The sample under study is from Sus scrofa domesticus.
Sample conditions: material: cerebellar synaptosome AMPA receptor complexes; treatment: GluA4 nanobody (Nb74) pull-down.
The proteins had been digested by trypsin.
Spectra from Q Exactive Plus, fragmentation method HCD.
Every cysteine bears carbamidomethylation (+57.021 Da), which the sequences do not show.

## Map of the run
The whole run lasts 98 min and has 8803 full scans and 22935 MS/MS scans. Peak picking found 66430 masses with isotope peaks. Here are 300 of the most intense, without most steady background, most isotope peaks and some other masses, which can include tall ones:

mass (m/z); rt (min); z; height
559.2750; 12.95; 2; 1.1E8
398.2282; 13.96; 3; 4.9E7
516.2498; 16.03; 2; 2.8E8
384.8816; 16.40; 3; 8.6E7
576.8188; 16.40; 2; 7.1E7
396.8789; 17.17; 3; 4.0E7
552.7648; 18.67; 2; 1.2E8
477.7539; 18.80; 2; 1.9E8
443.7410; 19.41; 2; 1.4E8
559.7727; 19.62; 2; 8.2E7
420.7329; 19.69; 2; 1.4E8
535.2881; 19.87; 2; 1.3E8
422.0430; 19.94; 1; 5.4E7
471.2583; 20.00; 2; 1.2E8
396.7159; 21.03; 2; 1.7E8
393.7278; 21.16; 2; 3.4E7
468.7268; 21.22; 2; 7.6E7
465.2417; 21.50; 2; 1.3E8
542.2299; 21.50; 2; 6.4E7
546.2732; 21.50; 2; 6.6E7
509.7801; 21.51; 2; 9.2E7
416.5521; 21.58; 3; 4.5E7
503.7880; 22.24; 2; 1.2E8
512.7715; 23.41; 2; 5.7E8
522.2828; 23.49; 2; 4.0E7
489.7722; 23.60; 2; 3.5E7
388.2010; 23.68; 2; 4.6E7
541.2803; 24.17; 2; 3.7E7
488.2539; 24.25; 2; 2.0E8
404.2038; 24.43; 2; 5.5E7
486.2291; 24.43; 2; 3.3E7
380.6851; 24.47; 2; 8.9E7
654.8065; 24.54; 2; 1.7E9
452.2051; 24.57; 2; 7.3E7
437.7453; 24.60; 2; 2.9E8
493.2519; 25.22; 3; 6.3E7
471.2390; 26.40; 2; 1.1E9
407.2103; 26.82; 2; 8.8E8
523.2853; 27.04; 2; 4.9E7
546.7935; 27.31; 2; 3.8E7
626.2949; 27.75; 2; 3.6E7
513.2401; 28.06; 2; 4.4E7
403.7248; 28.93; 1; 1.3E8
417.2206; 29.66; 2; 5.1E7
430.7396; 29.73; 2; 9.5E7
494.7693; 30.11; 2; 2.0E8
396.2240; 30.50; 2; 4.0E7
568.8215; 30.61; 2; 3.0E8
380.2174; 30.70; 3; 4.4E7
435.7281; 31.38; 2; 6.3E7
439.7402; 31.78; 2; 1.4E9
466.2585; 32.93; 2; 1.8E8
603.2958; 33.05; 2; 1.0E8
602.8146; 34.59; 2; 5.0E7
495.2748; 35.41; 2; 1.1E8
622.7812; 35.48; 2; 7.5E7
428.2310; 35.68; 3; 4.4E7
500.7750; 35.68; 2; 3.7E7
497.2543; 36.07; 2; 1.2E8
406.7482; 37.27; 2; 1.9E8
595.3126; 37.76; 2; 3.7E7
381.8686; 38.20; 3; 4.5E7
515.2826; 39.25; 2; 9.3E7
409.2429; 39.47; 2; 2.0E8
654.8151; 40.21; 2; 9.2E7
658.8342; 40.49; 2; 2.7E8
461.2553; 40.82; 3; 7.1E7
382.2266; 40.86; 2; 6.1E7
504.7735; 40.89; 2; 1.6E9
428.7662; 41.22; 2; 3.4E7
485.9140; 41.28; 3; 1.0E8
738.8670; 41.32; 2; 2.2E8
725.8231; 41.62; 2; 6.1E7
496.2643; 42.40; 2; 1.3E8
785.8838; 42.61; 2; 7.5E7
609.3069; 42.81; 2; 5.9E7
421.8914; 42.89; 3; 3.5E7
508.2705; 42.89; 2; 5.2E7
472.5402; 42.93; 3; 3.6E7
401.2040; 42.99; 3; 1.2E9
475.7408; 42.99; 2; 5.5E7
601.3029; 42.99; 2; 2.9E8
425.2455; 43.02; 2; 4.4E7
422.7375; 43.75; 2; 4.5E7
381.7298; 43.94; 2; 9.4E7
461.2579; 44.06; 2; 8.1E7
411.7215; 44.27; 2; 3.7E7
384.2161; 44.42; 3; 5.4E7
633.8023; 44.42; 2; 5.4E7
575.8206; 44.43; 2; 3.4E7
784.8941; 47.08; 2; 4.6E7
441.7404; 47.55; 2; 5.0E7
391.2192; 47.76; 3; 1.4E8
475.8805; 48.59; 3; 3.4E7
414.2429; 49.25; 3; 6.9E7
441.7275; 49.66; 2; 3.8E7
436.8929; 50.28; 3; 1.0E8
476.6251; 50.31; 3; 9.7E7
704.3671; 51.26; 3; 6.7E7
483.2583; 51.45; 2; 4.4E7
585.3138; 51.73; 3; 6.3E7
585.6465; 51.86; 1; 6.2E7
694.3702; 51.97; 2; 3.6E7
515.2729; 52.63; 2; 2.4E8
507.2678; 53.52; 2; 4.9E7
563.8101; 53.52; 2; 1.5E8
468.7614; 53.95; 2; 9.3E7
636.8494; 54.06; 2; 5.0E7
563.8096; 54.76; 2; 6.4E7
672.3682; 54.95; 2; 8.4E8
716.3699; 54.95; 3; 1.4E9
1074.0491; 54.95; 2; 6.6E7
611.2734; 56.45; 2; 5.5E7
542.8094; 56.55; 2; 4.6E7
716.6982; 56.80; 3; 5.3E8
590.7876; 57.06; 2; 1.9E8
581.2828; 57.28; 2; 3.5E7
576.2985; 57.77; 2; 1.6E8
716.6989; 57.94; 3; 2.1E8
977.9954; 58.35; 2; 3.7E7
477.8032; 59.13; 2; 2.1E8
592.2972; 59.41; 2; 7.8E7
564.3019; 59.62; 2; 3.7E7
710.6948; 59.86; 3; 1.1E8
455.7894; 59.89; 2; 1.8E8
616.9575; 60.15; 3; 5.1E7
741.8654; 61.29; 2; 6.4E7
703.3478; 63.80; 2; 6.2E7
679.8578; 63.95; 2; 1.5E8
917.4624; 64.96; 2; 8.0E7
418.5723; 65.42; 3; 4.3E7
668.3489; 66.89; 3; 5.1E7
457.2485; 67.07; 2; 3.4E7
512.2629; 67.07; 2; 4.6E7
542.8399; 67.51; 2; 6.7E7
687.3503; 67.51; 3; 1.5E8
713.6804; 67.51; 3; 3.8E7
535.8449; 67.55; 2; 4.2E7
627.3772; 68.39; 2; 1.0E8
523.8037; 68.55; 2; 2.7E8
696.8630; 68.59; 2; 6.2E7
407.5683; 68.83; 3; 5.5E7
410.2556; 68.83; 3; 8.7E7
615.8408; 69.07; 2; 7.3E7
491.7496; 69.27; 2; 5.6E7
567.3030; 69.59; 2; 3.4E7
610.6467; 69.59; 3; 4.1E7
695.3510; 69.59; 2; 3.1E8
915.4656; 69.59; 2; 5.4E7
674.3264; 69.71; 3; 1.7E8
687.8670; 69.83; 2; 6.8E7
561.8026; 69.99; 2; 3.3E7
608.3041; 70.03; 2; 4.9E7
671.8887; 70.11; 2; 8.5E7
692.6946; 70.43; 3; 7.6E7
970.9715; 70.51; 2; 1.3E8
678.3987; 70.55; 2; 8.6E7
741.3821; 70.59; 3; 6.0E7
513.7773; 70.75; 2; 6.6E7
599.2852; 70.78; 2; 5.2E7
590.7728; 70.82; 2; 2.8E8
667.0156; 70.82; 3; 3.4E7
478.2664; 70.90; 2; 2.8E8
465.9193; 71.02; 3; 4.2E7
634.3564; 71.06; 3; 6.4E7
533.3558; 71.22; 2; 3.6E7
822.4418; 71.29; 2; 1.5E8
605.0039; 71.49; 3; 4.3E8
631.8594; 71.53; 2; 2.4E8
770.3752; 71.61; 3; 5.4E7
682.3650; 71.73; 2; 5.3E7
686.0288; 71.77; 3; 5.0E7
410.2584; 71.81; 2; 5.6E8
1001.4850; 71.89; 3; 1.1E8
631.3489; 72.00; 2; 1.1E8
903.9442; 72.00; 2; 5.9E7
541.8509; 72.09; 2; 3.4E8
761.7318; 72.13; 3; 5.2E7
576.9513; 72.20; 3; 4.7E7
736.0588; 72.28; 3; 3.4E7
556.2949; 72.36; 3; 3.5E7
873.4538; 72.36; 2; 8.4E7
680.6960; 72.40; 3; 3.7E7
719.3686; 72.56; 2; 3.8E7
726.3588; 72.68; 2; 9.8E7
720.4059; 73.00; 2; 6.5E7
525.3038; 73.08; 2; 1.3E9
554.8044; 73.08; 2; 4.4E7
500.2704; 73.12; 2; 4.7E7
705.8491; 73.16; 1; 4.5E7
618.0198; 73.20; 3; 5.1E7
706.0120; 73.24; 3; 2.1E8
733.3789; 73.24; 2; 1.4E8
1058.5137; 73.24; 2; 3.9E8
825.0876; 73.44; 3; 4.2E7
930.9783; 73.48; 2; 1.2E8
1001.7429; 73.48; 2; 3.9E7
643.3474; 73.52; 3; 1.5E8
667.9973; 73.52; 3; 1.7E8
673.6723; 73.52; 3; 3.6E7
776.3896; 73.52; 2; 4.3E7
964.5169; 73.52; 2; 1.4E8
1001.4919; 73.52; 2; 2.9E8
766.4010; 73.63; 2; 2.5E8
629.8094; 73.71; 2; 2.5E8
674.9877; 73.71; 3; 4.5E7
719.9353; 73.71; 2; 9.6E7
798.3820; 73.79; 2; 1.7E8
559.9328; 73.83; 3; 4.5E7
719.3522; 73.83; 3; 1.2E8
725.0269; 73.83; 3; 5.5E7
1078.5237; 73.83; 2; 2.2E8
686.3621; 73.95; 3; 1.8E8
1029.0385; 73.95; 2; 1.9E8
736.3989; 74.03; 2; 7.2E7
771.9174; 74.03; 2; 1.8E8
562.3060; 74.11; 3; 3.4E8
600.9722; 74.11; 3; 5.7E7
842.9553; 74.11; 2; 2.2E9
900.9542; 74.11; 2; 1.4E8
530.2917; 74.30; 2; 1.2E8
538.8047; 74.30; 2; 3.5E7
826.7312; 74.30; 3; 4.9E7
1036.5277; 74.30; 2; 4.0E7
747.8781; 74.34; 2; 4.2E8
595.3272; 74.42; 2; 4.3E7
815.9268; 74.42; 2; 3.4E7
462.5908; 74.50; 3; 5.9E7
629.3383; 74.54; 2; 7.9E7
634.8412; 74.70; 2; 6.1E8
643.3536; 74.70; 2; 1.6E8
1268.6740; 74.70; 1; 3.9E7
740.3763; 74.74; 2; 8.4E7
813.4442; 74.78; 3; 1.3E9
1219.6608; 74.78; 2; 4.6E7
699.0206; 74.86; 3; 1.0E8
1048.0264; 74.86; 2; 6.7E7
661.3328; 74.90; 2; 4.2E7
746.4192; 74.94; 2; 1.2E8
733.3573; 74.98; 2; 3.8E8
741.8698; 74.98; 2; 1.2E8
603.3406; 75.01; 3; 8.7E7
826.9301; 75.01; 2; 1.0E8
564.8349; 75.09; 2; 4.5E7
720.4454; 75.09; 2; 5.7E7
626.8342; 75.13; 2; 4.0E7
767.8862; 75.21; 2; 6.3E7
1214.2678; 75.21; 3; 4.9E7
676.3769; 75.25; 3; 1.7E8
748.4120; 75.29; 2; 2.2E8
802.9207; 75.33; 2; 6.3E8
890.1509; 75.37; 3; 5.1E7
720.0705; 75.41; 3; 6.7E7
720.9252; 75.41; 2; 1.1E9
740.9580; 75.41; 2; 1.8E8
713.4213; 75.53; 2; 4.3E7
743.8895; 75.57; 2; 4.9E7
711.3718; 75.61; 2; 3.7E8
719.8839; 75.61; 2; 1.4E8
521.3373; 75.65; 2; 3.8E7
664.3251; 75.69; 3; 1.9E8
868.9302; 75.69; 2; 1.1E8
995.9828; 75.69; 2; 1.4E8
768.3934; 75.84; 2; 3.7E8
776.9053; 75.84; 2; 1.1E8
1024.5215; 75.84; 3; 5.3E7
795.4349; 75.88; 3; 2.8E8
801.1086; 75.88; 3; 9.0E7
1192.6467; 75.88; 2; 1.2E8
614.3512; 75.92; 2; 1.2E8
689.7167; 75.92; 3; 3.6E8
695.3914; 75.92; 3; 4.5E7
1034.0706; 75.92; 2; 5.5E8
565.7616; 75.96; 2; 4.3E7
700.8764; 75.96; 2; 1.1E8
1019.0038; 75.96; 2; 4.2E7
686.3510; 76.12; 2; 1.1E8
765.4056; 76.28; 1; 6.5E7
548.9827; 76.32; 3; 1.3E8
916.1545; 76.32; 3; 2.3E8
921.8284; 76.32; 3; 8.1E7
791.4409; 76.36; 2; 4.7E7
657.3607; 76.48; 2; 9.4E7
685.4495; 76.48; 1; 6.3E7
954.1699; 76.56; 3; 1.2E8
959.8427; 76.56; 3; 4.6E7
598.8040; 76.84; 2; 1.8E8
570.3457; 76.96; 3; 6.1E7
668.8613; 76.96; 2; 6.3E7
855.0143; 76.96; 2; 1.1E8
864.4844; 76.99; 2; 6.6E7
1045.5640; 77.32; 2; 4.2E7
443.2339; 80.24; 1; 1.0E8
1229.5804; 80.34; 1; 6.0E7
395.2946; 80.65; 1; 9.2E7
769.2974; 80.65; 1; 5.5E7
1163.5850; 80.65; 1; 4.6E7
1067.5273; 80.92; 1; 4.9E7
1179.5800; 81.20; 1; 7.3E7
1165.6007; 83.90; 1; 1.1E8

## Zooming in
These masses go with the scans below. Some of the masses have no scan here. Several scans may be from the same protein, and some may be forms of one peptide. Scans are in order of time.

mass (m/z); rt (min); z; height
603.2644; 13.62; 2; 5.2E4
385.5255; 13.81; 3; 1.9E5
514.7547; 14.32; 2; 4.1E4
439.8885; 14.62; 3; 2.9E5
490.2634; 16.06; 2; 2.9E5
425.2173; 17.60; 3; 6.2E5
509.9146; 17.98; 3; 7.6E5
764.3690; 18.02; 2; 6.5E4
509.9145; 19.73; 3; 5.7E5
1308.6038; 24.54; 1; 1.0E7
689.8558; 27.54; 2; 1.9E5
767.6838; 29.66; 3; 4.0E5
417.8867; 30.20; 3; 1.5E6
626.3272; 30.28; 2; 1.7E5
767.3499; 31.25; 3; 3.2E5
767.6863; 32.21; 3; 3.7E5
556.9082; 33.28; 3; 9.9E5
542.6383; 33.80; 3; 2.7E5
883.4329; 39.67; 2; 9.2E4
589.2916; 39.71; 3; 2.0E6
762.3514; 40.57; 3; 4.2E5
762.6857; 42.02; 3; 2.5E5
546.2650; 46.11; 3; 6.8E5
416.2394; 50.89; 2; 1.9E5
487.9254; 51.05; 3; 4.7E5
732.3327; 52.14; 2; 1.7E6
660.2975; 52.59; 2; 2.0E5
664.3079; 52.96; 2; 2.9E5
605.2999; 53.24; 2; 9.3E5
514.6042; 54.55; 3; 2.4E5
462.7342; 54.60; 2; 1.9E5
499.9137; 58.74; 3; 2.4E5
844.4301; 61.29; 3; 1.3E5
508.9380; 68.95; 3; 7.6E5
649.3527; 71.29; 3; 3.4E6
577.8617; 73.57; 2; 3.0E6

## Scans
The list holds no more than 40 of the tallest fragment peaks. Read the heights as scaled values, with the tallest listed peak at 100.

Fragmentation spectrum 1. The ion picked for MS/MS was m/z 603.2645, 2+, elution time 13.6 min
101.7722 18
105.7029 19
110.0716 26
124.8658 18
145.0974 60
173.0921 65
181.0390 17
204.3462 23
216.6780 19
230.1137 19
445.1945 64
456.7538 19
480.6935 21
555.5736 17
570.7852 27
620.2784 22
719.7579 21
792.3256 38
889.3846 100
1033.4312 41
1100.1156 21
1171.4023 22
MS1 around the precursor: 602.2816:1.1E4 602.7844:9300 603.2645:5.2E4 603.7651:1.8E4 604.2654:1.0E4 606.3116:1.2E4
Potential peptides:
1. TAGSPGDCGEVR (strong, 90%)
Annotation: a2 145.0974 | b2 173.0921 | b3 230.1137 | y8++ 445.1945 | y5 620.2784 | y7 792.3256 | y8 889.3846 | y10 1033.4312

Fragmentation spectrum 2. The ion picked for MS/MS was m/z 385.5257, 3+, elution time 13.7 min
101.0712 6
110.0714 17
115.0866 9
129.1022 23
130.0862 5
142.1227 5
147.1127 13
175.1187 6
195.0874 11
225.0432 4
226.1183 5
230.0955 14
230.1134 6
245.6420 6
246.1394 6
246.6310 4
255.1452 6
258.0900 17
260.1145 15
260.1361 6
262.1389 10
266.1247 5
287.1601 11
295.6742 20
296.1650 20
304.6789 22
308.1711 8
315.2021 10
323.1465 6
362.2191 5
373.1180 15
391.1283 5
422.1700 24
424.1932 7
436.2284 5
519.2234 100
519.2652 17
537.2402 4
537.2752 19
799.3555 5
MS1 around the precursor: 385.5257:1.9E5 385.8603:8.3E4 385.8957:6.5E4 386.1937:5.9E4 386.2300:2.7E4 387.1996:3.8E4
Potential peptides:
1. LGHQTVPCDK (very strong, 99%)
Annotation: immonium Q 101.0712 | immonium H 110.0714 | y1-H2O 129.1022 | y1-NH3 130.0862 | y1 147.1127 | internal-GH 195.0874 | internal-PC-CO 230.0955 | internal-QT 230.1134 | internal-PC 258.0900 | y4++ 260.1145 | b5-H2O++ 260.1361 | y2 262.1389 | internal-HQ 266.1247 | b3 308.1711 | internal-GHQ 323.1465 | internal-PCD 373.1180 | y3 422.1700 | internal-GHQT 424.1932 | b4 436.2284 | y4 519.2234 | b5-H2O 519.2652 | b5 537.2752

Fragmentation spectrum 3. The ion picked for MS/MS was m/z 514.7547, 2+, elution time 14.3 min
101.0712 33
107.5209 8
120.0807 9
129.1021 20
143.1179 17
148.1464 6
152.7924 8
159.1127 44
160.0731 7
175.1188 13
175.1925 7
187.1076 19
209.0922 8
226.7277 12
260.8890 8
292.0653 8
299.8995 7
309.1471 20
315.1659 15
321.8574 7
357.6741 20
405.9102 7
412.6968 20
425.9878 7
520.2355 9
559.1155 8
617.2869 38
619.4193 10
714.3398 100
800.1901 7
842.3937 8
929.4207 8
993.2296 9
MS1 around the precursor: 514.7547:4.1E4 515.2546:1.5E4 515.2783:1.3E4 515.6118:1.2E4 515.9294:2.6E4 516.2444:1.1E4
Potential peptides:
1. SVQPPSEER (very strong, 99%)
Annotation: immonium Q 101.0712 | a2 159.1127 | y1 175.1188 | b2 187.1076 | y5++ 309.1471 | b3 315.1659 | y6++ 357.6741 | y7-H2O++ 412.6968 | y4 520.2355 | y5 617.2869 | y6 714.3398 | y7 842.3937

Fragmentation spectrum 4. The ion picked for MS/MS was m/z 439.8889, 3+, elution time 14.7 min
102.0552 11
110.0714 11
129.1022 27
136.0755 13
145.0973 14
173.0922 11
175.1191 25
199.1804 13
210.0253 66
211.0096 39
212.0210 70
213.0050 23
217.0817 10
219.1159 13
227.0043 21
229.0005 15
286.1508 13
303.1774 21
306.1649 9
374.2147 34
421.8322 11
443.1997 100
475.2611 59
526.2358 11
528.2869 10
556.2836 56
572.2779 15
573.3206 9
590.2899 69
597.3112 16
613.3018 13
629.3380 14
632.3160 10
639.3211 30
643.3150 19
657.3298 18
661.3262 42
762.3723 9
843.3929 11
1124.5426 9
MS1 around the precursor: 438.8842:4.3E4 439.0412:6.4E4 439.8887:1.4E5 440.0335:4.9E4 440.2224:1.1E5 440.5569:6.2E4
Potential peptides:
1. NRGDLTADTAQR (very strong, 99%)
Annotation: internal-TA-CO 145.0973 | internal-TA 173.0922 | y1 175.1191 | internal-DT 217.0817 | y2-NH3 286.1508 | y2 303.1774 | y3 374.2147 | b4 443.1997 | y4 475.2611 | a5 528.2869 | b5 556.2836 | b11++ 572.2779 | y5 590.2899 | a6 629.3380 | b6-H2O 639.3211 | y6-H2O 643.3150 | b6 657.3298 | y6 661.3262 | y7 762.3723 | b8 843.3929

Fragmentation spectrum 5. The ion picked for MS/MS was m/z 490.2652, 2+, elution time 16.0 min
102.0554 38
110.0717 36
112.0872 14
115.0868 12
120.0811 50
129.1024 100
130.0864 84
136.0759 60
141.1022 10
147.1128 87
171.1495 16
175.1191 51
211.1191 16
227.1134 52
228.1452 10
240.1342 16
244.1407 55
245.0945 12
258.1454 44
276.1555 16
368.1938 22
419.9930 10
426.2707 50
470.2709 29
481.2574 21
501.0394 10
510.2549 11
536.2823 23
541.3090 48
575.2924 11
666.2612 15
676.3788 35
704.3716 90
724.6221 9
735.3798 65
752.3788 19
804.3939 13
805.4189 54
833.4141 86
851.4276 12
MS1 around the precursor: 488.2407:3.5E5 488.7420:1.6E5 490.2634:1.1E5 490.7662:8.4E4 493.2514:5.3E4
Potential peptides:
1. ARIEAYEK (very strong, 98%)
Annotation: immonium E 102.0554 | immonium R-NH3 112.0872 | y1-H2O 129.1024 | y1-NH3 130.0864 | immonium Y 136.0759 | y1 147.1128 | b2-NH3 211.1191 | b2 228.1452 | y2-H2O 258.1454 | y2 276.1555 | b4 470.2709 | precursor-H2O++ 481.2574 | y4 510.2549 | b5 541.3090 | a6 676.3788 | b6 704.3716 | y6 752.3788 | a7 805.4189 | b7 833.4141

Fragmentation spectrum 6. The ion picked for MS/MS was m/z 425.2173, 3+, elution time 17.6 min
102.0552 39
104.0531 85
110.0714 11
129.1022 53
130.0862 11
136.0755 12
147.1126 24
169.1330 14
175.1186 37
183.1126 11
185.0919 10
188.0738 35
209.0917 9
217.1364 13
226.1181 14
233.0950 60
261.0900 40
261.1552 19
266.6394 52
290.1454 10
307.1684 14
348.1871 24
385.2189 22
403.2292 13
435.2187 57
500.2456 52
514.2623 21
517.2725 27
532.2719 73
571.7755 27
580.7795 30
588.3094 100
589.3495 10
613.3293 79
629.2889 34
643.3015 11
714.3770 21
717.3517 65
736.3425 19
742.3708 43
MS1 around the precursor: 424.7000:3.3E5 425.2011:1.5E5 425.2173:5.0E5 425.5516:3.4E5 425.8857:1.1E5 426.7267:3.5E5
Potential peptides:
1. LEVREDPSSNK (very strong, 98%)
Annotation: immonium E 102.0552 | y1-H2O 129.1022 | y1-NH3 130.0862 | y1 147.1126 | y2 261.1552 | y5++ 266.6394 | y3 348.1871 | internal-EVR 385.2189 | y4 435.2187 | internal-VRED 500.2456 | y5-H2O 514.2623 | y5 532.2719 | y10-H2O++ 571.7755 | y10++ 580.7795 | y6-H2O 629.2889 | a6 714.3770 | b6 742.3708

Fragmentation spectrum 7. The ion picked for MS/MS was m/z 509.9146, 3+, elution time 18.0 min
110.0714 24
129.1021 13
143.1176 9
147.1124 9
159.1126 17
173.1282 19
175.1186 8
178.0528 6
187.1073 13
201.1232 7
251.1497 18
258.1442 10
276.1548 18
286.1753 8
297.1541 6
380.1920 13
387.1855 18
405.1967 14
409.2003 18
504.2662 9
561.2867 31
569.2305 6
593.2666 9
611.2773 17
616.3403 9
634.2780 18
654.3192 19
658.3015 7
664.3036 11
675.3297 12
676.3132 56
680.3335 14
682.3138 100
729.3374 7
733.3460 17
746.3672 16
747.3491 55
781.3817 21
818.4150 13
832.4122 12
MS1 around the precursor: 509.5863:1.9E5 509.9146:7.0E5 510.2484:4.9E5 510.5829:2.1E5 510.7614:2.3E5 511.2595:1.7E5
Potential peptides:
1. LHESSGAVAN[+0.9840]GVEEK (strong, 95%)
Annotation: immonium H 110.0714 | y1-H2O 129.1021 | y1 147.1124 | b2 251.1497 | y2-H2O 258.1442 | y2 276.1548 | b3 380.1920 | y3-H2O 387.1855 | y3 405.1967 | y4 504.2662 | y5 561.2867 | b6-H2O 593.2666 | b6 611.2773 | a7 654.3192 | y6-H2O 658.3015 | b7-H2O 664.3036 | y6 676.3132 | b7 682.3138 | y7-H2O 729.3374 | y7 747.3491 | b8 781.3817

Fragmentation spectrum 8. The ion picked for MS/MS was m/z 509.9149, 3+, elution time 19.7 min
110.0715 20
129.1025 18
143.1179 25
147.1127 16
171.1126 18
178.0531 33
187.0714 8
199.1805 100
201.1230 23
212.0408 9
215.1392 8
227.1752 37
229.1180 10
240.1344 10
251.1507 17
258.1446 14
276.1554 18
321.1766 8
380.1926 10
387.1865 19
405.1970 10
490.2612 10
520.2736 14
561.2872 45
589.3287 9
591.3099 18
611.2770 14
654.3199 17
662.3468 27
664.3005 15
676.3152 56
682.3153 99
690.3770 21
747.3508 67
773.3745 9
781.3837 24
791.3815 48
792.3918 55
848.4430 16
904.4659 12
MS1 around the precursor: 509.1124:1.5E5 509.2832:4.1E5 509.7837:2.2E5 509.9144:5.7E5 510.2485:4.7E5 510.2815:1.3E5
Same precursor as scan 7, but 2 min later. The peaks in common include that scan's b7, b8, y1, y2, y3, y5, y6 and y7.
Potential peptides:
1. LHESSGAVAN[+0.9840]GVEEK (very strong, 99%)
Annotation: immonium H 110.0715 | y1-H2O 129.1025 | internal-AV-CO 143.1179 | y1 147.1127 | internal-AV 171.1126 | internal-AN[+0.9840] 187.0714 | internal-VE-CO 201.1230 | internal-VE 229.1180 | b2 251.1507 | y2-H2O 258.1446 | y2 276.1554 | b3 380.1926 | y3-H2O 387.1865 | y3 405.1970 | y5 561.2872 | b6 611.2770 | a7 654.3199 | b7-H2O 664.3005 | y6 676.3152 | b7 682.3153 | y7 747.3508 | b8 781.3837

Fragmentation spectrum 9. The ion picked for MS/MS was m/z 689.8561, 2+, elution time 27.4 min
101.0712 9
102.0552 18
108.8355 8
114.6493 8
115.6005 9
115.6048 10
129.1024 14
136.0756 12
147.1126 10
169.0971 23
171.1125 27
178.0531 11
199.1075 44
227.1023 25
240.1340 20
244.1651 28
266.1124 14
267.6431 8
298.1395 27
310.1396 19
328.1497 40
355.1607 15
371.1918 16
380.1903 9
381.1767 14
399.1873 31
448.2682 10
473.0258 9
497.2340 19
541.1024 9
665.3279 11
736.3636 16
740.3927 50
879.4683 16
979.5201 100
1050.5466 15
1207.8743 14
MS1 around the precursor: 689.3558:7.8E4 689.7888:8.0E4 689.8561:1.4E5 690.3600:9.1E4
Potential peptides:
1. TPEAPAAPAADAAPK via the M+1 peak (strong, 90%)
Annotation: immonium E 102.0552 | y1-H2O 129.1024 | y1 147.1126 | internal-AP 169.0971 | a2 171.1125 | b2 199.1075 | internal-PE 227.1023 | internal-APA 240.1340 | y2 244.1651 | internal-PEA 298.1395 | b3-H2O 310.1396 | b3 328.1497 | internal-PAAD 355.1607 | a4 371.1918 | b4-H2O 381.1767 | b4 399.1873 | internal-PAADAA 497.2340 | y8 740.3927 | y11 979.5201 | y12 1050.5466

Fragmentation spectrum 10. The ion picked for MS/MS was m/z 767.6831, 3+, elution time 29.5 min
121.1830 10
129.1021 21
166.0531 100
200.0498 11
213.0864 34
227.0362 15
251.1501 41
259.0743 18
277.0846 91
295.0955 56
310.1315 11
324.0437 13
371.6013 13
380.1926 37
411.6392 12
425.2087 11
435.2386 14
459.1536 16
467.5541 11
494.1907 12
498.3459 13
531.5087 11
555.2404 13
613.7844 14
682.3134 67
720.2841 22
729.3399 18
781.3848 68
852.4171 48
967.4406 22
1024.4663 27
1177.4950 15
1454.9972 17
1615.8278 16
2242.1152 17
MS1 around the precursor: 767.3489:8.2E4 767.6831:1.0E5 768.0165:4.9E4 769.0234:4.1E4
Potential peptides:
1. LHESSGAVAN[+0.9840]GVEEKAPEAQEM[+15.9949] via the M+1 peak (strong, 90%)
Annotation: y1 166.0531 | b2 251.1501 | y2-H2O 277.0846 | y2 295.0955 | b3 380.1926 | y4 494.1907 | internal-PEAQE 555.2404 | b7 682.3134 | y6 720.2841 | b8 781.3848 | b9 852.4171 | b10 967.4406 | b11 1024.4663 | y10 1177.4950

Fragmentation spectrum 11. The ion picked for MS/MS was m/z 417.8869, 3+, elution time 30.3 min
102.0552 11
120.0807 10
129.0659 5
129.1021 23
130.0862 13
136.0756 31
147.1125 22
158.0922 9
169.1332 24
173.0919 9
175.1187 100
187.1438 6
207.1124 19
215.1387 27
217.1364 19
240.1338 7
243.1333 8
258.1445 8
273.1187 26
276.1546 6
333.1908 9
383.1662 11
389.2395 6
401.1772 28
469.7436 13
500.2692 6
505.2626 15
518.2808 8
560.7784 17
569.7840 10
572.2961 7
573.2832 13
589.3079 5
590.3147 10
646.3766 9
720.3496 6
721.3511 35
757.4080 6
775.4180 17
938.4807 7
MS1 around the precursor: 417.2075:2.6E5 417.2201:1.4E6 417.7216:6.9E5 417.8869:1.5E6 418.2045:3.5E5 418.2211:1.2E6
Potential peptides:
1. IEAYEKELEK (very strong, 99%)
Annotation: immonium E 102.0552 | y1-H2O 129.1021 | y1-NH3 130.0862 | immonium Y 136.0756 | y1 147.1125 | a2 215.1387 | b2 243.1333 | y2-H2O 258.1445 | y2 276.1546 | y3 389.2395 | y7++ 469.7436 | y4-H2O 500.2692 | y8++ 505.2626 | y4 518.2808 | y9-H2O++ 560.7784 | y9++ 569.7840 | y5 646.3766 | y6-H2O 757.4080 | y6 775.4180 | y7 938.4807

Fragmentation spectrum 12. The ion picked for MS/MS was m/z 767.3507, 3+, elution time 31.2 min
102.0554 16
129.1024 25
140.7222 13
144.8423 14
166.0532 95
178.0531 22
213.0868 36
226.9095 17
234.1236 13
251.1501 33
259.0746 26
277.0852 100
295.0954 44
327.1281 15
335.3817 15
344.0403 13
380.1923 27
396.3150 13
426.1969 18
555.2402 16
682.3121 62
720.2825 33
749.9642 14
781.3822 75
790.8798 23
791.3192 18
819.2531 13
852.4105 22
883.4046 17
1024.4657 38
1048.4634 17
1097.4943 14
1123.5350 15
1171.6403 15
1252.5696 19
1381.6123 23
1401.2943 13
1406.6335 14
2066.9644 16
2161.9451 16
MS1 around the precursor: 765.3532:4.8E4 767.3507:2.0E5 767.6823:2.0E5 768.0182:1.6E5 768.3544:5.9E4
Compared with scan 8, the neutral mass is about 772.31 Da heavier. Shared peaks include scan 8's b2, b3, b7 and b8. Shifted by that mass: scan 8's y2 to 1048.4634 (y9 here).
Potential peptides:
1. LHESSGAVAN[+0.9840]GVEEKAPEAQEM[+15.9949] (strong, 95%)
Annotation: immonium E 102.0554 | y1 166.0532 | b2 251.1501 | y2-H2O 277.0852 | y2 295.0954 | b3 380.1923 | internal-PEAQ 426.1969 | internal-PEAQE 555.2402 | b7 682.3121 | y6 720.2825 | b8 781.3822 | b16++ 790.8798 | y7 791.3192 | b9 852.4105 | b11 1024.4657 | y9 1048.4634 | b12 1123.5350 | b13 1252.5696 | b14 1381.6123

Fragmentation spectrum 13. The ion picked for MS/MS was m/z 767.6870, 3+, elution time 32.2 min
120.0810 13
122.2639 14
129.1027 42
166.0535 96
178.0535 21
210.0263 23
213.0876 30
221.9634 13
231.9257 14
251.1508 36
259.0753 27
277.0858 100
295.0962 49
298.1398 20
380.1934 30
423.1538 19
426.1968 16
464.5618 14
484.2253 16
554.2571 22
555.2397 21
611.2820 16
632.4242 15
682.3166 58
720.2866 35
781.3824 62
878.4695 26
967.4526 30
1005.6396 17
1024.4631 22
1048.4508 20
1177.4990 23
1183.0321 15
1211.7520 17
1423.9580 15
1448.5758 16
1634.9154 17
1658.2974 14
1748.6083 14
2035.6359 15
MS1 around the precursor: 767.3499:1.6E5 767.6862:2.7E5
Potential peptides:
1. LHESSGAVAN[+0.9840]GVEEKAPEAQEM[+15.9949] via the M+1 peak (strong, 90%)
Annotation: y1 166.0535 | b2 251.1508 | y2-H2O 277.0858 | y2 295.0962 | internal-APE 298.1398 | b3 380.1934 | y3 423.1538 | internal-PEAQ 426.1968 | b10++ 484.2253 | b5 554.2571 | internal-PEAQE 555.2397 | b6 611.2820 | b7 682.3166 | y6 720.2866 | b8 781.3824 | b10 967.4526 | b11 1024.4631 | y9 1048.4508 | y10 1177.4990

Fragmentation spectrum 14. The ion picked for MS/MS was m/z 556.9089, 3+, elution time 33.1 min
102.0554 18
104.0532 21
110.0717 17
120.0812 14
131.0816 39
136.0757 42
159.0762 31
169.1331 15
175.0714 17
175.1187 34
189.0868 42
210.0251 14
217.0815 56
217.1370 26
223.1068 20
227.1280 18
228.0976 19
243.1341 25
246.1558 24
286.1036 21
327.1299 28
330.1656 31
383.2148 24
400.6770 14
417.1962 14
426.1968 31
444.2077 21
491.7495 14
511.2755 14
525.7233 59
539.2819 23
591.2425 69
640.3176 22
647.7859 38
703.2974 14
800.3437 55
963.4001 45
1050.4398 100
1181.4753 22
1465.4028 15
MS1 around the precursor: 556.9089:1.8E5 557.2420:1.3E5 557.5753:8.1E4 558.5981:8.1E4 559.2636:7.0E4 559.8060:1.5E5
Potential peptides:
1. ASSELMSYCEQHAR (very strong, 99%)
Annotation: immonium E 102.0554 | immonium M 104.0532 | immonium H 110.0717 | a2 131.0816 | immonium Y 136.0757 | b2 159.0762 | internal-SS 175.0714 | y1 175.1187 | internal-SE-CO 189.0868 | internal-SE 217.0815 | b3-H2O 228.0976 | internal-EL 243.1341 | y2 246.1558 | internal-SEL 330.1656 | y3 383.2148 | y6++ 400.6770 | internal-SSEL 417.1962 | y4 511.2755 | y8++ 525.7233 | y9++ 591.2425 | y5 640.3176 | y10++ 647.7859 | y11-H2O++ 703.2974 | y6 800.3437 | y7 963.4001 | y8 1050.4398 | y9 1181.4753

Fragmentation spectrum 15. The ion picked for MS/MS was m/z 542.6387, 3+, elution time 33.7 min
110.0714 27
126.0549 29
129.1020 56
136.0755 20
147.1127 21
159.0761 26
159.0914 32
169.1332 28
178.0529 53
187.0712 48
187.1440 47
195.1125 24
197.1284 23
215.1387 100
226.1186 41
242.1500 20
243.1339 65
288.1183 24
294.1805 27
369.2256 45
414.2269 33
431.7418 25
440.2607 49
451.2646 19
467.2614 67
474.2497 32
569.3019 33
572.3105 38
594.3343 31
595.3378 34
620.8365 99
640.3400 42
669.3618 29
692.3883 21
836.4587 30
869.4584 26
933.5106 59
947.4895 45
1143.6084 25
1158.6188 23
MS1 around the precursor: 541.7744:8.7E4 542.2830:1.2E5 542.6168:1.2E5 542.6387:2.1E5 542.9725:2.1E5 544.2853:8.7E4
Potential peptides:
1. LEPKPQPPVAEAPPR (very strong, 99%)
Annotation: internal-PV-CO 169.1332 | internal-PP 195.1125 | internal-PV 197.1284 | a2 215.1387 | internal-PQ 226.1186 | b2 243.1339 | internal-PPV 294.1805 | y3 369.2256 | y4 440.2607 | internal-PKPQ 451.2646 | y9++ 467.2614 | y5 569.3019 | b12-NH3++ 620.8365 | y6 640.3400 | b13-NH3++ 669.3618 | y13++ 692.3883 | y8 836.4587 | y9 933.5106 | y11 1158.6188

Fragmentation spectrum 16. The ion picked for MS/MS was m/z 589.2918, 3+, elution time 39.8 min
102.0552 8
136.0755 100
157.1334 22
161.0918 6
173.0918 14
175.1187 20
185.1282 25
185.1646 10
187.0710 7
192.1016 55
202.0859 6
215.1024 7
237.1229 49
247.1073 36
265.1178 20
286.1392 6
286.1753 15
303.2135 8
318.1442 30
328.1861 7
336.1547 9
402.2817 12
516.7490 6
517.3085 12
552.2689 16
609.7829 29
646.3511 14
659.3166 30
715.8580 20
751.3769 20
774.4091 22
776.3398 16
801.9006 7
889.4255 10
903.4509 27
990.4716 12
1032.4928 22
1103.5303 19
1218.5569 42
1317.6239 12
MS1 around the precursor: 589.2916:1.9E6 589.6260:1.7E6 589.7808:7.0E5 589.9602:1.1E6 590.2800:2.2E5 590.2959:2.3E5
Potential peptides:
1. YTALVDAEEQEDVKR (very strong, 99%)
Annotation: immonium E 102.0552 | immonium Y 136.0755 | internal-AL-CO 157.1334 | internal-TA 173.0918 | y1 175.1187 | internal-AL 185.1282 | internal-DA 187.0710 | internal-VD 215.1024 | a2 237.1229 | b2-H2O 247.1073 | b2 265.1178 | internal-VDA 286.1392 | internal-TAL 286.1753 | y2 303.2135 | b3-H2O 318.1442 | internal-LVD 328.1861 | b3 336.1547 | y3 402.2817 | y8++ 516.7490 | y4 517.3085 | y9++ 552.2689 | y10++ 609.7829 | y5 646.3511 | y11++ 659.3166 | y12++ 715.8580 | y13++ 751.3769 | y6 774.4091 | y14++ 801.9006 | y7 903.4509 | y8 1032.4928 | y9 1103.5303 | y10 1218.5569 | y11 1317.6239

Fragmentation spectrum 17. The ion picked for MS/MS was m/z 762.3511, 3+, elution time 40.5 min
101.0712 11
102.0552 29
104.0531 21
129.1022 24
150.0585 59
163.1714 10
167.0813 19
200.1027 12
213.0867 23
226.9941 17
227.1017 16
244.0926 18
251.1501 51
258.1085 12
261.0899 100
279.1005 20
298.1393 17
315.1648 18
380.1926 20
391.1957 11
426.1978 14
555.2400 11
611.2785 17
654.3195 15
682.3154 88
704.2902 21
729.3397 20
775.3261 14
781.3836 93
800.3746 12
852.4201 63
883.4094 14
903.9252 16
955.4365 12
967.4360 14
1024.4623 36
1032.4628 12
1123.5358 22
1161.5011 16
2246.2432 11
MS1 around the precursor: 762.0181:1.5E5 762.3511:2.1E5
Potential peptides:
1. LHESSGAVAN[+0.9840]GVEEKAPEAQEM via the M+1 peak (strong, 90%)
Annotation: immonium Q 101.0712 | immonium E 102.0552 | immonium M 104.0531 | y1 150.0585 | internal-AQ 200.1027 | internal-PE 227.1017 | internal-AN[+0.9840]G 244.0926 | b2 251.1501 | internal-QE 258.1085 | y2-H2O 261.0899 | y2 279.1005 | internal-APE 298.1393 | internal-SGAV 315.1648 | b3 380.1926 | b8++ 391.1957 | internal-PEAQ 426.1978 | internal-PEAQE 555.2400 | b6 611.2785 | a7 654.3195 | b7 682.3154 | y6 704.2902 | y7 775.3261 | b8 781.3836 | b9 852.4201 | b18++ 903.9252 | b10 967.4360 | b11 1024.4623 | y9 1032.4628 | b12 1123.5358 | y10 1161.5011

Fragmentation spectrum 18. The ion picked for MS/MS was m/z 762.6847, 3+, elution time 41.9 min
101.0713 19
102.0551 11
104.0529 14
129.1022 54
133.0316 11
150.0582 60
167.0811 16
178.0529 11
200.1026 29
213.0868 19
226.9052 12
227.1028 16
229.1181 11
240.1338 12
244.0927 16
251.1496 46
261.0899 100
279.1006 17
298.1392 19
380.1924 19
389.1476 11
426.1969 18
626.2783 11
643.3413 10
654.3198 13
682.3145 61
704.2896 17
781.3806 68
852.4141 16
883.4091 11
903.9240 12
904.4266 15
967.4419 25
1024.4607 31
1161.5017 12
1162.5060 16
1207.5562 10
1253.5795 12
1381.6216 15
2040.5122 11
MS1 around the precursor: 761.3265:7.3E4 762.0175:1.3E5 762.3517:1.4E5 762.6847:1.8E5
Potential peptides:
1. LHESSGAVAN[+0.9840]GVEEKAPEAQEM via the M+2 peak (strong, 90%)
Annotation: immonium Q 101.0713 | immonium E 102.0551 | immonium M 104.0529 | y1 150.0582 | internal-AQ 200.1026 | internal-PE 227.1028 | internal-VE 229.1181 | internal-AN[+0.9840]G 244.0927 | b2 251.1496 | y2-H2O 261.0899 | y2 279.1006 | internal-APE 298.1392 | b3 380.1924 | y3-H2O 389.1476 | internal-PEAQ 426.1969 | a7 654.3198 | b7 682.3145 | y6 704.2896 | b8 781.3806 | b9 852.4141 | b18++ 903.9240 | b18++ M+1 904.4266 | b10 967.4419 | b11 1024.4607 | y10 1161.5017 | y10 M+1 1162.5060 | b14 1381.6216

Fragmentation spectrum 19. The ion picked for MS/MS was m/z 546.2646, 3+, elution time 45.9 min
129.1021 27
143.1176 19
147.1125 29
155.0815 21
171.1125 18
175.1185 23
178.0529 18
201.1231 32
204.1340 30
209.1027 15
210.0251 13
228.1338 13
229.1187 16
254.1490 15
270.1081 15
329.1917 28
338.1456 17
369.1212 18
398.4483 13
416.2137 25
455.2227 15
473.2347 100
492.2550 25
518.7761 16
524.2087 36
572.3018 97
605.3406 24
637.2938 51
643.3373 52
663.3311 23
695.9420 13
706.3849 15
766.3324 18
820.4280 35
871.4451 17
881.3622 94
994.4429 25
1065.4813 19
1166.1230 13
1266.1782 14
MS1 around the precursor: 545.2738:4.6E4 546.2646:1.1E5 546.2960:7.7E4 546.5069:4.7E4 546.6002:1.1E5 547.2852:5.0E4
Potential peptides:
1. AHEGEIEDLAVGPDGK (very strong, 99%)
Annotation: y1-H2O 129.1021 | internal-AV-CO 143.1176 | y1 147.1125 | internal-GP 155.0815 | internal-AV 171.1125 | internal-DL-CO 201.1231 | y2 204.1340 | b2 209.1027 | internal-AVG 228.1338 | internal-DL 229.1187 | internal-VGP 254.1490 | internal-GPD 270.1081 | b3 338.1456 | y4 416.2137 | y5-H2O 455.2227 | y5 473.2347 | b5 524.2087 | y6 572.3018 | b6 637.2938 | y7 643.3373 | b7 766.3324 | y9 871.4451 | b8 881.3622 | b9 994.4429 | b10 1065.4813

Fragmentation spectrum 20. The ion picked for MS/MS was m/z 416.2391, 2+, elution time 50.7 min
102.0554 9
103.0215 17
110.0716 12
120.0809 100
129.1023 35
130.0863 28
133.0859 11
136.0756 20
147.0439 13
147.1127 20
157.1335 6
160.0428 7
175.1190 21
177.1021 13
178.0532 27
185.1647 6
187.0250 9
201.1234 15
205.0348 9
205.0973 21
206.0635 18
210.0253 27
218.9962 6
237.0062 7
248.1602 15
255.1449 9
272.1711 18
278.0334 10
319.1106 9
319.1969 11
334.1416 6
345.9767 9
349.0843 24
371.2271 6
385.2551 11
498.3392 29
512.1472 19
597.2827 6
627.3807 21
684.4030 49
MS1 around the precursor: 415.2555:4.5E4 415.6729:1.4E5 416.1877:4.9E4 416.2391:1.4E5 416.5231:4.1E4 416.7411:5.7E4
Potential peptides:
1. FGEIIPR (very strong, 99%)
Annotation: immonium E 102.0554 | immonium F 120.0809 | y1 175.1190 | a2 177.1021 | b2 205.0973 | y2-NH3 255.1449 | y2 272.1711 | b3 334.1416 | y3 385.2551 | y4 498.3392 | y5 627.3807 | y6 684.4030

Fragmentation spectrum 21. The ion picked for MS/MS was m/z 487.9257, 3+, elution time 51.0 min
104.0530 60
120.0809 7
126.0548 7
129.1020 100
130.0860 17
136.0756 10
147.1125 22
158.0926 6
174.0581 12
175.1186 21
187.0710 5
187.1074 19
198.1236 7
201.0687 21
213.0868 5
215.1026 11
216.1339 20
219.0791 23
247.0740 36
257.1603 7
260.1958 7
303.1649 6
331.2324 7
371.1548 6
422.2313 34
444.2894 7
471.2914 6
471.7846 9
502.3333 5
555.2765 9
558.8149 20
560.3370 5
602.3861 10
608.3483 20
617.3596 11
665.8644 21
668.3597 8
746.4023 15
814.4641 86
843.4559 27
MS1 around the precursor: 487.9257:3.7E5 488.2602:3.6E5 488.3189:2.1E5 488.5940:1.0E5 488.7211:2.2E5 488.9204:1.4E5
Potential peptides:
1. MDVSSKPDLSAALK (very strong, 99%)
Annotation: immonium M 104.0530 | y1-H2O 129.1020 | y1-NH3 130.0860 | y1 147.1125 | internal-VS 187.1074 | internal-SK-H2O 198.1236 | internal-PD 213.0868 | internal-DV 215.1026 | internal-SK 216.1339 | a2 219.0791 | b2 247.0740 | y2 260.1958 | internal-SSK 303.1649 | y3 331.2324 | y5-H2O 471.2914 | y9++ 471.7846 | internal-PDLSAA 555.2765 | y11++ 558.8149 | y6 602.3861 | y12++ 608.3483 | y13++ 665.8644 | y8 814.4641

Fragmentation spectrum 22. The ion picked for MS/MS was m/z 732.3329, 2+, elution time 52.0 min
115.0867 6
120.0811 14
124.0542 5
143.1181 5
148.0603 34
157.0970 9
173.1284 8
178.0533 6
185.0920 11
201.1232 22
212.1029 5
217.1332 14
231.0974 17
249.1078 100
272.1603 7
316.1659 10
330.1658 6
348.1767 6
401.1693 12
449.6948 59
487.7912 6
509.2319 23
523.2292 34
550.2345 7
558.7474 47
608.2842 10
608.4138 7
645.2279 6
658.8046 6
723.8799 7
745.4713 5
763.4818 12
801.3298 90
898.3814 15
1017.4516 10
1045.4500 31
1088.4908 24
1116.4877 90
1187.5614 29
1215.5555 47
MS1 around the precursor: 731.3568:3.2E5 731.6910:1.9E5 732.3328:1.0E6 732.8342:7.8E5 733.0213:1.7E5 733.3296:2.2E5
Potential peptides:
1. RPSANCDPFAVTE (very strong, 99%)
Annotation: immonium F 120.0811 | y1 148.0603 | internal-PS-CO 157.0970 | internal-VT-CO 173.1284 | internal-PS 185.0920 | internal-VT 201.1232 | y2-H2O 231.0974 | y2 249.1078 | internal-AVT 272.1603 | internal-PFA 316.1659 | y3-H2O 330.1658 | y3 348.1767 | b7++ 401.1693 | b8++ 449.6948 | b9++ 523.2292 | b10-NH3++ 550.2345 | b10++ 558.7474 | b11++ 608.2842 | internal-PSANCD 645.2279 | b12++ 658.8046 | b7 801.3298 | b8 898.3814 | a9 1017.4516 | b9 1045.4500 | a10 1088.4908 | b10 1116.4877 | a11 1187.5614 | b11 1215.5555

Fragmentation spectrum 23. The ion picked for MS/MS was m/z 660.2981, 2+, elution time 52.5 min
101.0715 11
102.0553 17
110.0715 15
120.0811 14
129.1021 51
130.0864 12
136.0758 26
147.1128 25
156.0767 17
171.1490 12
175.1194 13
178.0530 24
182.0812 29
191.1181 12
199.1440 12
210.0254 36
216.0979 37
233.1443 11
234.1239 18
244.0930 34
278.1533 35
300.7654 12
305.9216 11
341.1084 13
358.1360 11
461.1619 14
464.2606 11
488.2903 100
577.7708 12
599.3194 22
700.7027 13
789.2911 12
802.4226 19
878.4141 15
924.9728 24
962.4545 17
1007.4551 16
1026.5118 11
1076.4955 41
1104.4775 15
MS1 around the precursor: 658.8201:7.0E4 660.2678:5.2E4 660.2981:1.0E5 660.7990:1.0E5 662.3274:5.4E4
Potential peptides:
1. NENCWQPIMK (very strong, 99%)
Annotation: immonium Q 101.0715 | immonium E 102.0553 | y1-H2O 129.1021 | y1-NH3 130.0864 | y1 147.1128 | a2 216.0979 | b2 244.0930 | y2 278.1533 | b3-NH3 341.1084 | b3 358.1360 | internal-NCW 461.1619 | y4 488.2903 | y5-NH3 599.3194 | y6 802.4226 | y7 962.4545 | y8 1076.4955

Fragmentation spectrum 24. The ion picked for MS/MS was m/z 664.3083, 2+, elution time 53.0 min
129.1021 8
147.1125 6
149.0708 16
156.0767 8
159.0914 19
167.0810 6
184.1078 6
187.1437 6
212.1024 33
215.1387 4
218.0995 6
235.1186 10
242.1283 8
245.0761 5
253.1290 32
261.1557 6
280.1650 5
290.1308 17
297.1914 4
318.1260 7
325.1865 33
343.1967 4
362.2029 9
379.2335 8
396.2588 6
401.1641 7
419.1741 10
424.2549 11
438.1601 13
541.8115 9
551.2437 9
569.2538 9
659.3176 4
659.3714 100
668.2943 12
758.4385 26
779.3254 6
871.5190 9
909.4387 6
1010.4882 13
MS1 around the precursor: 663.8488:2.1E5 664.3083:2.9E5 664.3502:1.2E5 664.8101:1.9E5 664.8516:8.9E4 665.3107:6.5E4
Potential peptides:
1. WMTIQSAEQPH (very strong, 99%)
Annotation: y1 156.0767 | immonium W 159.0914 | y2-H2O 235.1186 | y2 253.1290 | a2 290.1308 | b2 318.1260 | internal-TIQ-H2O 325.1865 | internal-TIQ 343.1967 | b3-H2O 401.1641 | b3 419.1741 | y6 668.2943 | y7-NH3 779.3254 | y8 909.4387 | y9 1010.4882

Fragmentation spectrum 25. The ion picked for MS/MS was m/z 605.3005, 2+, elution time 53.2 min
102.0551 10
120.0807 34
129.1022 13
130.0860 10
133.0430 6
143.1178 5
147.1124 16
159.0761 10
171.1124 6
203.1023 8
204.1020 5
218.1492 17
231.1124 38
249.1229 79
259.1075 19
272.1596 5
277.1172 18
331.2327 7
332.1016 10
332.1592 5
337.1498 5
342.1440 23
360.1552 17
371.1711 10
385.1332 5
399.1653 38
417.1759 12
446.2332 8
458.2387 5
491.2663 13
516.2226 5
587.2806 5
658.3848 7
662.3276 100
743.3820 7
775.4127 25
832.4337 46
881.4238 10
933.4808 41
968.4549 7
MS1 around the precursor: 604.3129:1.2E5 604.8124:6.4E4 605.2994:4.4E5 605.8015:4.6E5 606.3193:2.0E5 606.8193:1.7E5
Potential peptides:
1. EFTGLGNCLAK (very strong, 99%)
Annotation: a1 102.0551 | immonium F 120.0807 | y1-H2O 129.1022 | y1-NH3 130.0860 | immonium C(cam) 133.0430 | internal-GL-CO 143.1178 | y1 147.1124 | internal-TG 159.0761 | internal-GL 171.1124 | y2 218.1492 | a2 249.1229 | b2-H2O 259.1075 | internal-TGL 272.1596 | b2 277.1172 | y3 331.2327 | internal-GNC 332.1016 | b3-H2O 360.1552 | b4-H2O 417.1759 | y9-H2O++ 458.2387 | y4 491.2663 | b6-H2O 587.2806 | y6 662.3276 | y7 775.4127 | y8 832.4337 | y9 933.4808

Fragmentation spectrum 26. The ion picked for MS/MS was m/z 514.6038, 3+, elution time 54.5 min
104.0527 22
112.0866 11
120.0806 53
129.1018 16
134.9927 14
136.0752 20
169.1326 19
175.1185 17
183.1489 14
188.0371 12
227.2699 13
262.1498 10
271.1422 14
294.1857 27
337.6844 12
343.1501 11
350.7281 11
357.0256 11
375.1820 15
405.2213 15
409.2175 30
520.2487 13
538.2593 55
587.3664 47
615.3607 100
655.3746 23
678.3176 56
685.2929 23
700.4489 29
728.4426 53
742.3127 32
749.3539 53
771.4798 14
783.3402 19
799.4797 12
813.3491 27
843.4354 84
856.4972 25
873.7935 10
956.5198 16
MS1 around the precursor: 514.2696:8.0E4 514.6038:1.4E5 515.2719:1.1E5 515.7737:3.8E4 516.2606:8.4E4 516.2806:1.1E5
Potential peptides:
1. FTRPIIAGM[+15.9949]EFSR via the M+1 peak (very strong, 99%)
Annotation: immonium M 104.0527 | immonium R-NH3 112.0866 | immonium F 120.0806 | y1 175.1185 | y2 262.1498 | y5++ 343.1501 | b3 405.2213 | y3 409.2175 | y4-H2O 520.2487 | y4 538.2593 | a5 587.3664 | b5 615.3607 | y6-CH4SO 678.3176 | y5 685.2929 | a6 700.4489 | b6 728.4426 | y6 742.3127 | y7-CH4SO 749.3539 | a7 771.4798 | b7 799.4797 | y7 813.3491 | b8 856.4972

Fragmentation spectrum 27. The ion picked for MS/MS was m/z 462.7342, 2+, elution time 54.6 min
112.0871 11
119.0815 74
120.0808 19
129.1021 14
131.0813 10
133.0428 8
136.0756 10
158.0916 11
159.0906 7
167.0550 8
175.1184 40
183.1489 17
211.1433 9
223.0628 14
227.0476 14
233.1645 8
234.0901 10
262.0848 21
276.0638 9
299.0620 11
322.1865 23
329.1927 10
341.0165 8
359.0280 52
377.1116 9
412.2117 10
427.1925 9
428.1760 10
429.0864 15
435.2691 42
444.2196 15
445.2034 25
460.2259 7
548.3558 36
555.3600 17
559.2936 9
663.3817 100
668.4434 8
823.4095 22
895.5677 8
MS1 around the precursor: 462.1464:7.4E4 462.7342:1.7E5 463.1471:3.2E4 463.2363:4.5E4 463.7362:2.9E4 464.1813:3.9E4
Potential peptides:
1. TCDILFR (very strong, 99%)
Annotation: immonium R-NH3 112.0871 | immonium F 120.0808 | immonium C(cam) 133.0428 | y1-NH3 158.0916 | y1 175.1184 | a2 234.0901 | b2 262.0848 | internal-CD 276.0638 | y2 322.1865 | b3 377.1116 | y6++ 412.2117 | y3 435.2691 | y4 548.3558 | y5 663.3817 | y6 823.4095

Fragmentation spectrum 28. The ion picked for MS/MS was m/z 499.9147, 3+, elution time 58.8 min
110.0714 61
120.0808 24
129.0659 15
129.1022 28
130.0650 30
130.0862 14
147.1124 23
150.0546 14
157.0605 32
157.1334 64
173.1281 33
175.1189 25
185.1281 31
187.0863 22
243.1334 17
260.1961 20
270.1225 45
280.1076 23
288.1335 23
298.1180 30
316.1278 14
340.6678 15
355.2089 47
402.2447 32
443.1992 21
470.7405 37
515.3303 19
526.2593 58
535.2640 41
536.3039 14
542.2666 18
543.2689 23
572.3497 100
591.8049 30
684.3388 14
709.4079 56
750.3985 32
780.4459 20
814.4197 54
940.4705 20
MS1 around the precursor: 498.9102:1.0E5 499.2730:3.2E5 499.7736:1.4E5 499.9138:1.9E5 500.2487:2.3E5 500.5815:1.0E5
Potential peptides:
1. EWIECAHGIGGIR (very strong, 99%)
Annotation: immonium H 110.0714 | y1 175.1189 | internal-IE 243.1334 | a2 288.1335 | b2-H2O 298.1180 | b2 316.1278 | y7++ 355.2089 | y4 402.2447 | y9++ 470.7405 | y5 515.3303 | y10-H2O++ 526.2593 | y10++ 535.2640 | y6 572.3497 | y11++ 591.8049 | y7 709.4079 | y8 780.4459 | y9 940.4705

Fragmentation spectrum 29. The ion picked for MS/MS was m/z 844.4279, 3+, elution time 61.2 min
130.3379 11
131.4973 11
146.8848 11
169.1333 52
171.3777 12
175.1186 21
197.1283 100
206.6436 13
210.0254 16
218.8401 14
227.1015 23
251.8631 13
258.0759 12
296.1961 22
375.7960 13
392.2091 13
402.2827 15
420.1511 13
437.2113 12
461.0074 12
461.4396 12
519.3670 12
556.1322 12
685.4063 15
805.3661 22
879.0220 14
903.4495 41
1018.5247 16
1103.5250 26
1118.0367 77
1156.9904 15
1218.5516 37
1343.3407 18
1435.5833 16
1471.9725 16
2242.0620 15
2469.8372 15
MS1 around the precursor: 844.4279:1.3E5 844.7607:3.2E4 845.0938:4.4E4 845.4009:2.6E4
Potential peptides:
1. VPVPEDKYTALVDAEEQEDVKR via the M+1 peak (strong, 90%)
Annotation: a2 169.1333 | y1 175.1186 | b2 197.1283 | internal-PE 227.1015 | b3 296.1961 | y3 402.2827 | y7 903.4495 | y9 1103.5250 | y19++ 1118.0367 | y10 1218.5516

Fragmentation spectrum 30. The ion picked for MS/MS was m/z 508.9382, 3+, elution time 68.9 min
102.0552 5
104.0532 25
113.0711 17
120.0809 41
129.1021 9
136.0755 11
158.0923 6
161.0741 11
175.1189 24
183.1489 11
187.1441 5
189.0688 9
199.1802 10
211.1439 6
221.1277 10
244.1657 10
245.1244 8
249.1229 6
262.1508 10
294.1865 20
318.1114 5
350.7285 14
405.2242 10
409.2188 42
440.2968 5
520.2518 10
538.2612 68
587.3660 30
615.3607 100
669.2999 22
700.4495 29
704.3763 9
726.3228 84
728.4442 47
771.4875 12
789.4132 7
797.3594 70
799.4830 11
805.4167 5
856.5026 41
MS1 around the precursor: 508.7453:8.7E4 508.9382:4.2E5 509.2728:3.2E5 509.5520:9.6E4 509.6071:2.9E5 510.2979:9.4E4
Potential peptides:
1. FTRPIIAGMEFSR (very strong, 99%)
Annotation: immonium E 102.0552 | immonium M 104.0532 | immonium F 120.0809 | y1-NH3 158.0923 | internal-GM-CO 161.0741 | y1 175.1189 | internal-PI-CO 183.1489 | internal-GM 189.0688 | internal-PI 211.1439 | a2 221.1277 | y2-NH3 245.1244 | b2 249.1229 | y2 262.1508 | internal-GME 318.1114 | b3 405.2242 | y3 409.2188 | y4-H2O 520.2518 | y4 538.2612 | a5 587.3660 | b5 615.3607 | y5 669.2999 | a6 700.4495 | y6 726.3228 | b6 728.4442 | a7 771.4875 | y7 797.3594 | b7 799.4830 | b8 856.5026

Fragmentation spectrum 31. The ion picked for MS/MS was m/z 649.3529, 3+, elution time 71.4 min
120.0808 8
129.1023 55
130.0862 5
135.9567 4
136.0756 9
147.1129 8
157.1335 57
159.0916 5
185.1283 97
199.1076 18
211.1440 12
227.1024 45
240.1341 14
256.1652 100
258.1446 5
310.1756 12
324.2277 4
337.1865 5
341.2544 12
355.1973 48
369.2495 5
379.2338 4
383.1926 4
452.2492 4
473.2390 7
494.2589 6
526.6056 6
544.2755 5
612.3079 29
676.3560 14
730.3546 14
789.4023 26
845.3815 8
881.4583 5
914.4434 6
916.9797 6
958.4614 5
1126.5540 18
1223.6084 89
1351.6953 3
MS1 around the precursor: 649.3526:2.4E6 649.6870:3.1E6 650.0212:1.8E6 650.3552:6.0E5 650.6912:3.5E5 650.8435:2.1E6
Potential peptides:
1. LAALPEKPPAIDWAYYK (very strong, 99%)
Annotation: y1-H2O 129.1023 | y1-NH3 130.0862 | immonium Y 136.0756 | y1 147.1129 | a2 157.1335 | immonium W 159.0916 | b2 185.1283 | internal-PE-CO 199.1076 | internal-LP 211.1440 | internal-PE 227.1024 | internal-EK-H2O 240.1341 | b3 256.1652 | internal-EK 258.1446 | y2 310.1756 | internal-PEK-H2O 337.1865 | a4 341.2544 | internal-PEK 355.1973 | b4 369.2495 | internal-PPAI 379.2338 | internal-PEKP 452.2492 | y3 473.2390 | internal-PPAID 494.2589 | y4 544.2755 | y10++ 612.3079 | y11++ 676.3560 | y5 730.3546 | y13++ 789.4023 | y6 845.3815 | y15++ 881.4583 | y16++ 916.9797 | y7 958.4614 | y9 1126.5540 | y10 1223.6084 | y11 1351.6953

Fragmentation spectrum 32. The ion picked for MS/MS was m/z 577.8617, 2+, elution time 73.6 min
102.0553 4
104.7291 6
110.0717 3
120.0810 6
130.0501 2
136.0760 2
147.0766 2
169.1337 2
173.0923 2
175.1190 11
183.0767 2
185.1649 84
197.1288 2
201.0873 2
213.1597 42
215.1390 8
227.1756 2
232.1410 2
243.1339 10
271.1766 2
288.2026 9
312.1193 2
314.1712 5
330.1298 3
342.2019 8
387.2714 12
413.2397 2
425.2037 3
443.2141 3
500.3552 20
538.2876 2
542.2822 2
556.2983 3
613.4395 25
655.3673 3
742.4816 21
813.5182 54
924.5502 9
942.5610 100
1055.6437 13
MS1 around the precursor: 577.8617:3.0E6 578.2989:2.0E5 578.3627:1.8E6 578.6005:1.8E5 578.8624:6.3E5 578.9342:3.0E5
Potential peptides:
1. VLEAELLVLR (very strong, 99%)
Annotation: immonium E 102.0553 | internal-EA-CO 173.0923 | y1 175.1190 | internal-EA-H2O 183.0767 | a2 185.1649 | internal-EA 201.0873 | b2 213.1597 | internal-LE-CO 215.1390 | internal-LL 227.1756 | internal-LE 243.1339 | y2-NH3 271.1766 | y2 288.2026 | internal-EAE-H2O 312.1193 | internal-LEA 314.1712 | internal-EAE 330.1298 | b3 342.2019 | y3 387.2714 | b4 413.2397 | internal-LEAE 443.2141 | y4 500.3552 | b5 542.2822 | y5 613.4395 | b6 655.3673 | y6 742.4816 | y7 813.5182 | y8-H2O 924.5502 | y8 942.5610 | y9 1055.6437

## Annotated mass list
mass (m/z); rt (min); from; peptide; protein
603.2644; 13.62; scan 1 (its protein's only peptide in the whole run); TAGSPGDCGEVR; TMEM200B (rests on one peptide)
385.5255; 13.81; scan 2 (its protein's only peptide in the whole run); LGHQTVPCDK; CD38 (rests on one peptide)
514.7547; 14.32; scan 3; SVQPPSEER; Septin-9 isoform b (A0A480MI58)
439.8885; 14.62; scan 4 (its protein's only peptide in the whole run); NRGDLTADTAQR; CAMLG (rests on one peptide)
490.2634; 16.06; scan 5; ARIEAYEK; ATP5PD
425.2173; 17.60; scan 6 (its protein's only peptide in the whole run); LEVREDPSSNK; DENN domain-containing protein 5A isoform 1 (A0A480KUF7) (rests on one peptide)
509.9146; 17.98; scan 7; LHESSGAVAN[+0.9840]GVEEK; Septin-9 isoform b (A0A480MI58)
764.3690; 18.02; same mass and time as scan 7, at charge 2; LHESSGAVAN[+0.9840]GVEEK; Septin-9 isoform b (A0A480MI58)
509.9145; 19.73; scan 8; LHESSGAVAN[+0.9840]GVEEK; Septin-9 isoform b (A0A480MI58)
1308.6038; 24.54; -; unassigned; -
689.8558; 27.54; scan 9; TPEAPAAPAADAAPK via the M+1 peak; Septin-9 isoform b (A0A480MI58)
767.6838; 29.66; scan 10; LHESSGAVAN[+0.9840]GVEEKAPEAQEM[+15.9949] via the M+1 peak; Septin-9 isoform b (A0A480MI58)
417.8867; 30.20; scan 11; IEAYEKELEK; ATP5PD
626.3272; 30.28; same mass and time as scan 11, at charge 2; IEAYEKELEK; ATP5PD
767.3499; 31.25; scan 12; LHESSGAVAN[+0.9840]GVEEKAPEAQEM[+15.9949]; Septin-9 isoform b (A0A480MI58)
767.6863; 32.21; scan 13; LHESSGAVAN[+0.9840]GVEEKAPEAQEM[+15.9949] via the M+1 peak; Septin-9 isoform b (A0A480MI58)
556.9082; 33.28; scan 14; ASSELMSYCEQHAR; GNG7
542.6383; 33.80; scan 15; LEPKPQPPVAEAPPR; Septin-9 isoform b (A0A480MI58)
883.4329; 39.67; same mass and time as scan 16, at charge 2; YTALVDAEEQEDVKR; ATP5PD
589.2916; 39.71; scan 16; YTALVDAEEQEDVKR; ATP5PD
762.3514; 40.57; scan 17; LHESSGAVAN[+0.9840]GVEEKAPEAQEM via the M+1 peak; Septin-9 isoform b (A0A480MI58)
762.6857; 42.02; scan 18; LHESSGAVAN[+0.9840]GVEEKAPEAQEM via the M+2 peak; Septin-9 isoform b (A0A480MI58)
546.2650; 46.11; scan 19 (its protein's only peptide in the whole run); AHEGEIEDLAVGPDGK; Prolactin regulatory element-binding protein (A0A480ZCW0) (rests on one peptide)
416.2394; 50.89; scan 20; FGEIIPR; ATP5PD
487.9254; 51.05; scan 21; MDVSSKPDLSAALK; NEFL
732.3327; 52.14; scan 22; RPSANCDPFAVTE; GLUL
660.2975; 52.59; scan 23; NENCWQPIMK; Septin-9 isoform b (A0A480MI58)
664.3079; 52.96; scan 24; WMTIQSAEQPH; NDUFS5
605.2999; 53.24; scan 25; EFTGLGNCLAK; a variant or close relative of SLC25A6
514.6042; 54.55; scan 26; FTRPIIAGM[+15.9949]EFSR via the M+1 peak; S1PR1
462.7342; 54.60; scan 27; TCDILFR; S1PR1
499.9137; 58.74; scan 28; EWIECAHGIGGIR; NDUFS5
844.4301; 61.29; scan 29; VPVPEDKYTALVDAEEQEDVKR via the M+1 peak; ATP5PD
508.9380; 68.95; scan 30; FTRPIIAGMEFSR; S1PR1
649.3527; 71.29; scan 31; LAALPEKPPAIDWAYYK; ATP5PD
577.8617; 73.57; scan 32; VLEAELLVLR; NEFL (or a close relative)

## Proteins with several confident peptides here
- Scans 3, 7, 8, 9, 10, 12, 13, 15, 17, 18 and 23: 6 peptides of Septin-9 isoform b (A0A480MI58). These scans cover residues 342-356, 393-407, 497-505, 542-551 and 735-756 of its 756 residues.
- Scans 5, 11, 16, 20, 29 and 31: 6 peptides of ATP synthase peripheral stalk subunit d, mitochondrial (ATP5PD, A0A8D0MU98). These scans cover residues 26-32, 52-68, 89-110 and 120-131 of its 171 residues.
- Scans 21 and 32: 2 peptides of Neurofilament light polypeptide (NEFL, P02547). These scans cover residues 116-125 and 246-259 of its 549 residues. 1 of the peptides could also come from a close relative.
- Scans 24 and 28: 2 peptides of NADH dehydrogenase [ubiquinone] iron-sulfur protein 5 (NDUFS5, A0A4X1VX77). These scans cover residues 17-27 and 39-51 of its 106 residues.
- Scans 26, 27 and 30: 2 peptides of Sphingosine 1-phosphate receptor 1 (S1PR1, A0A8D1ERA1). These scans cover residues 286-292 and 340-352 of its 382 residues.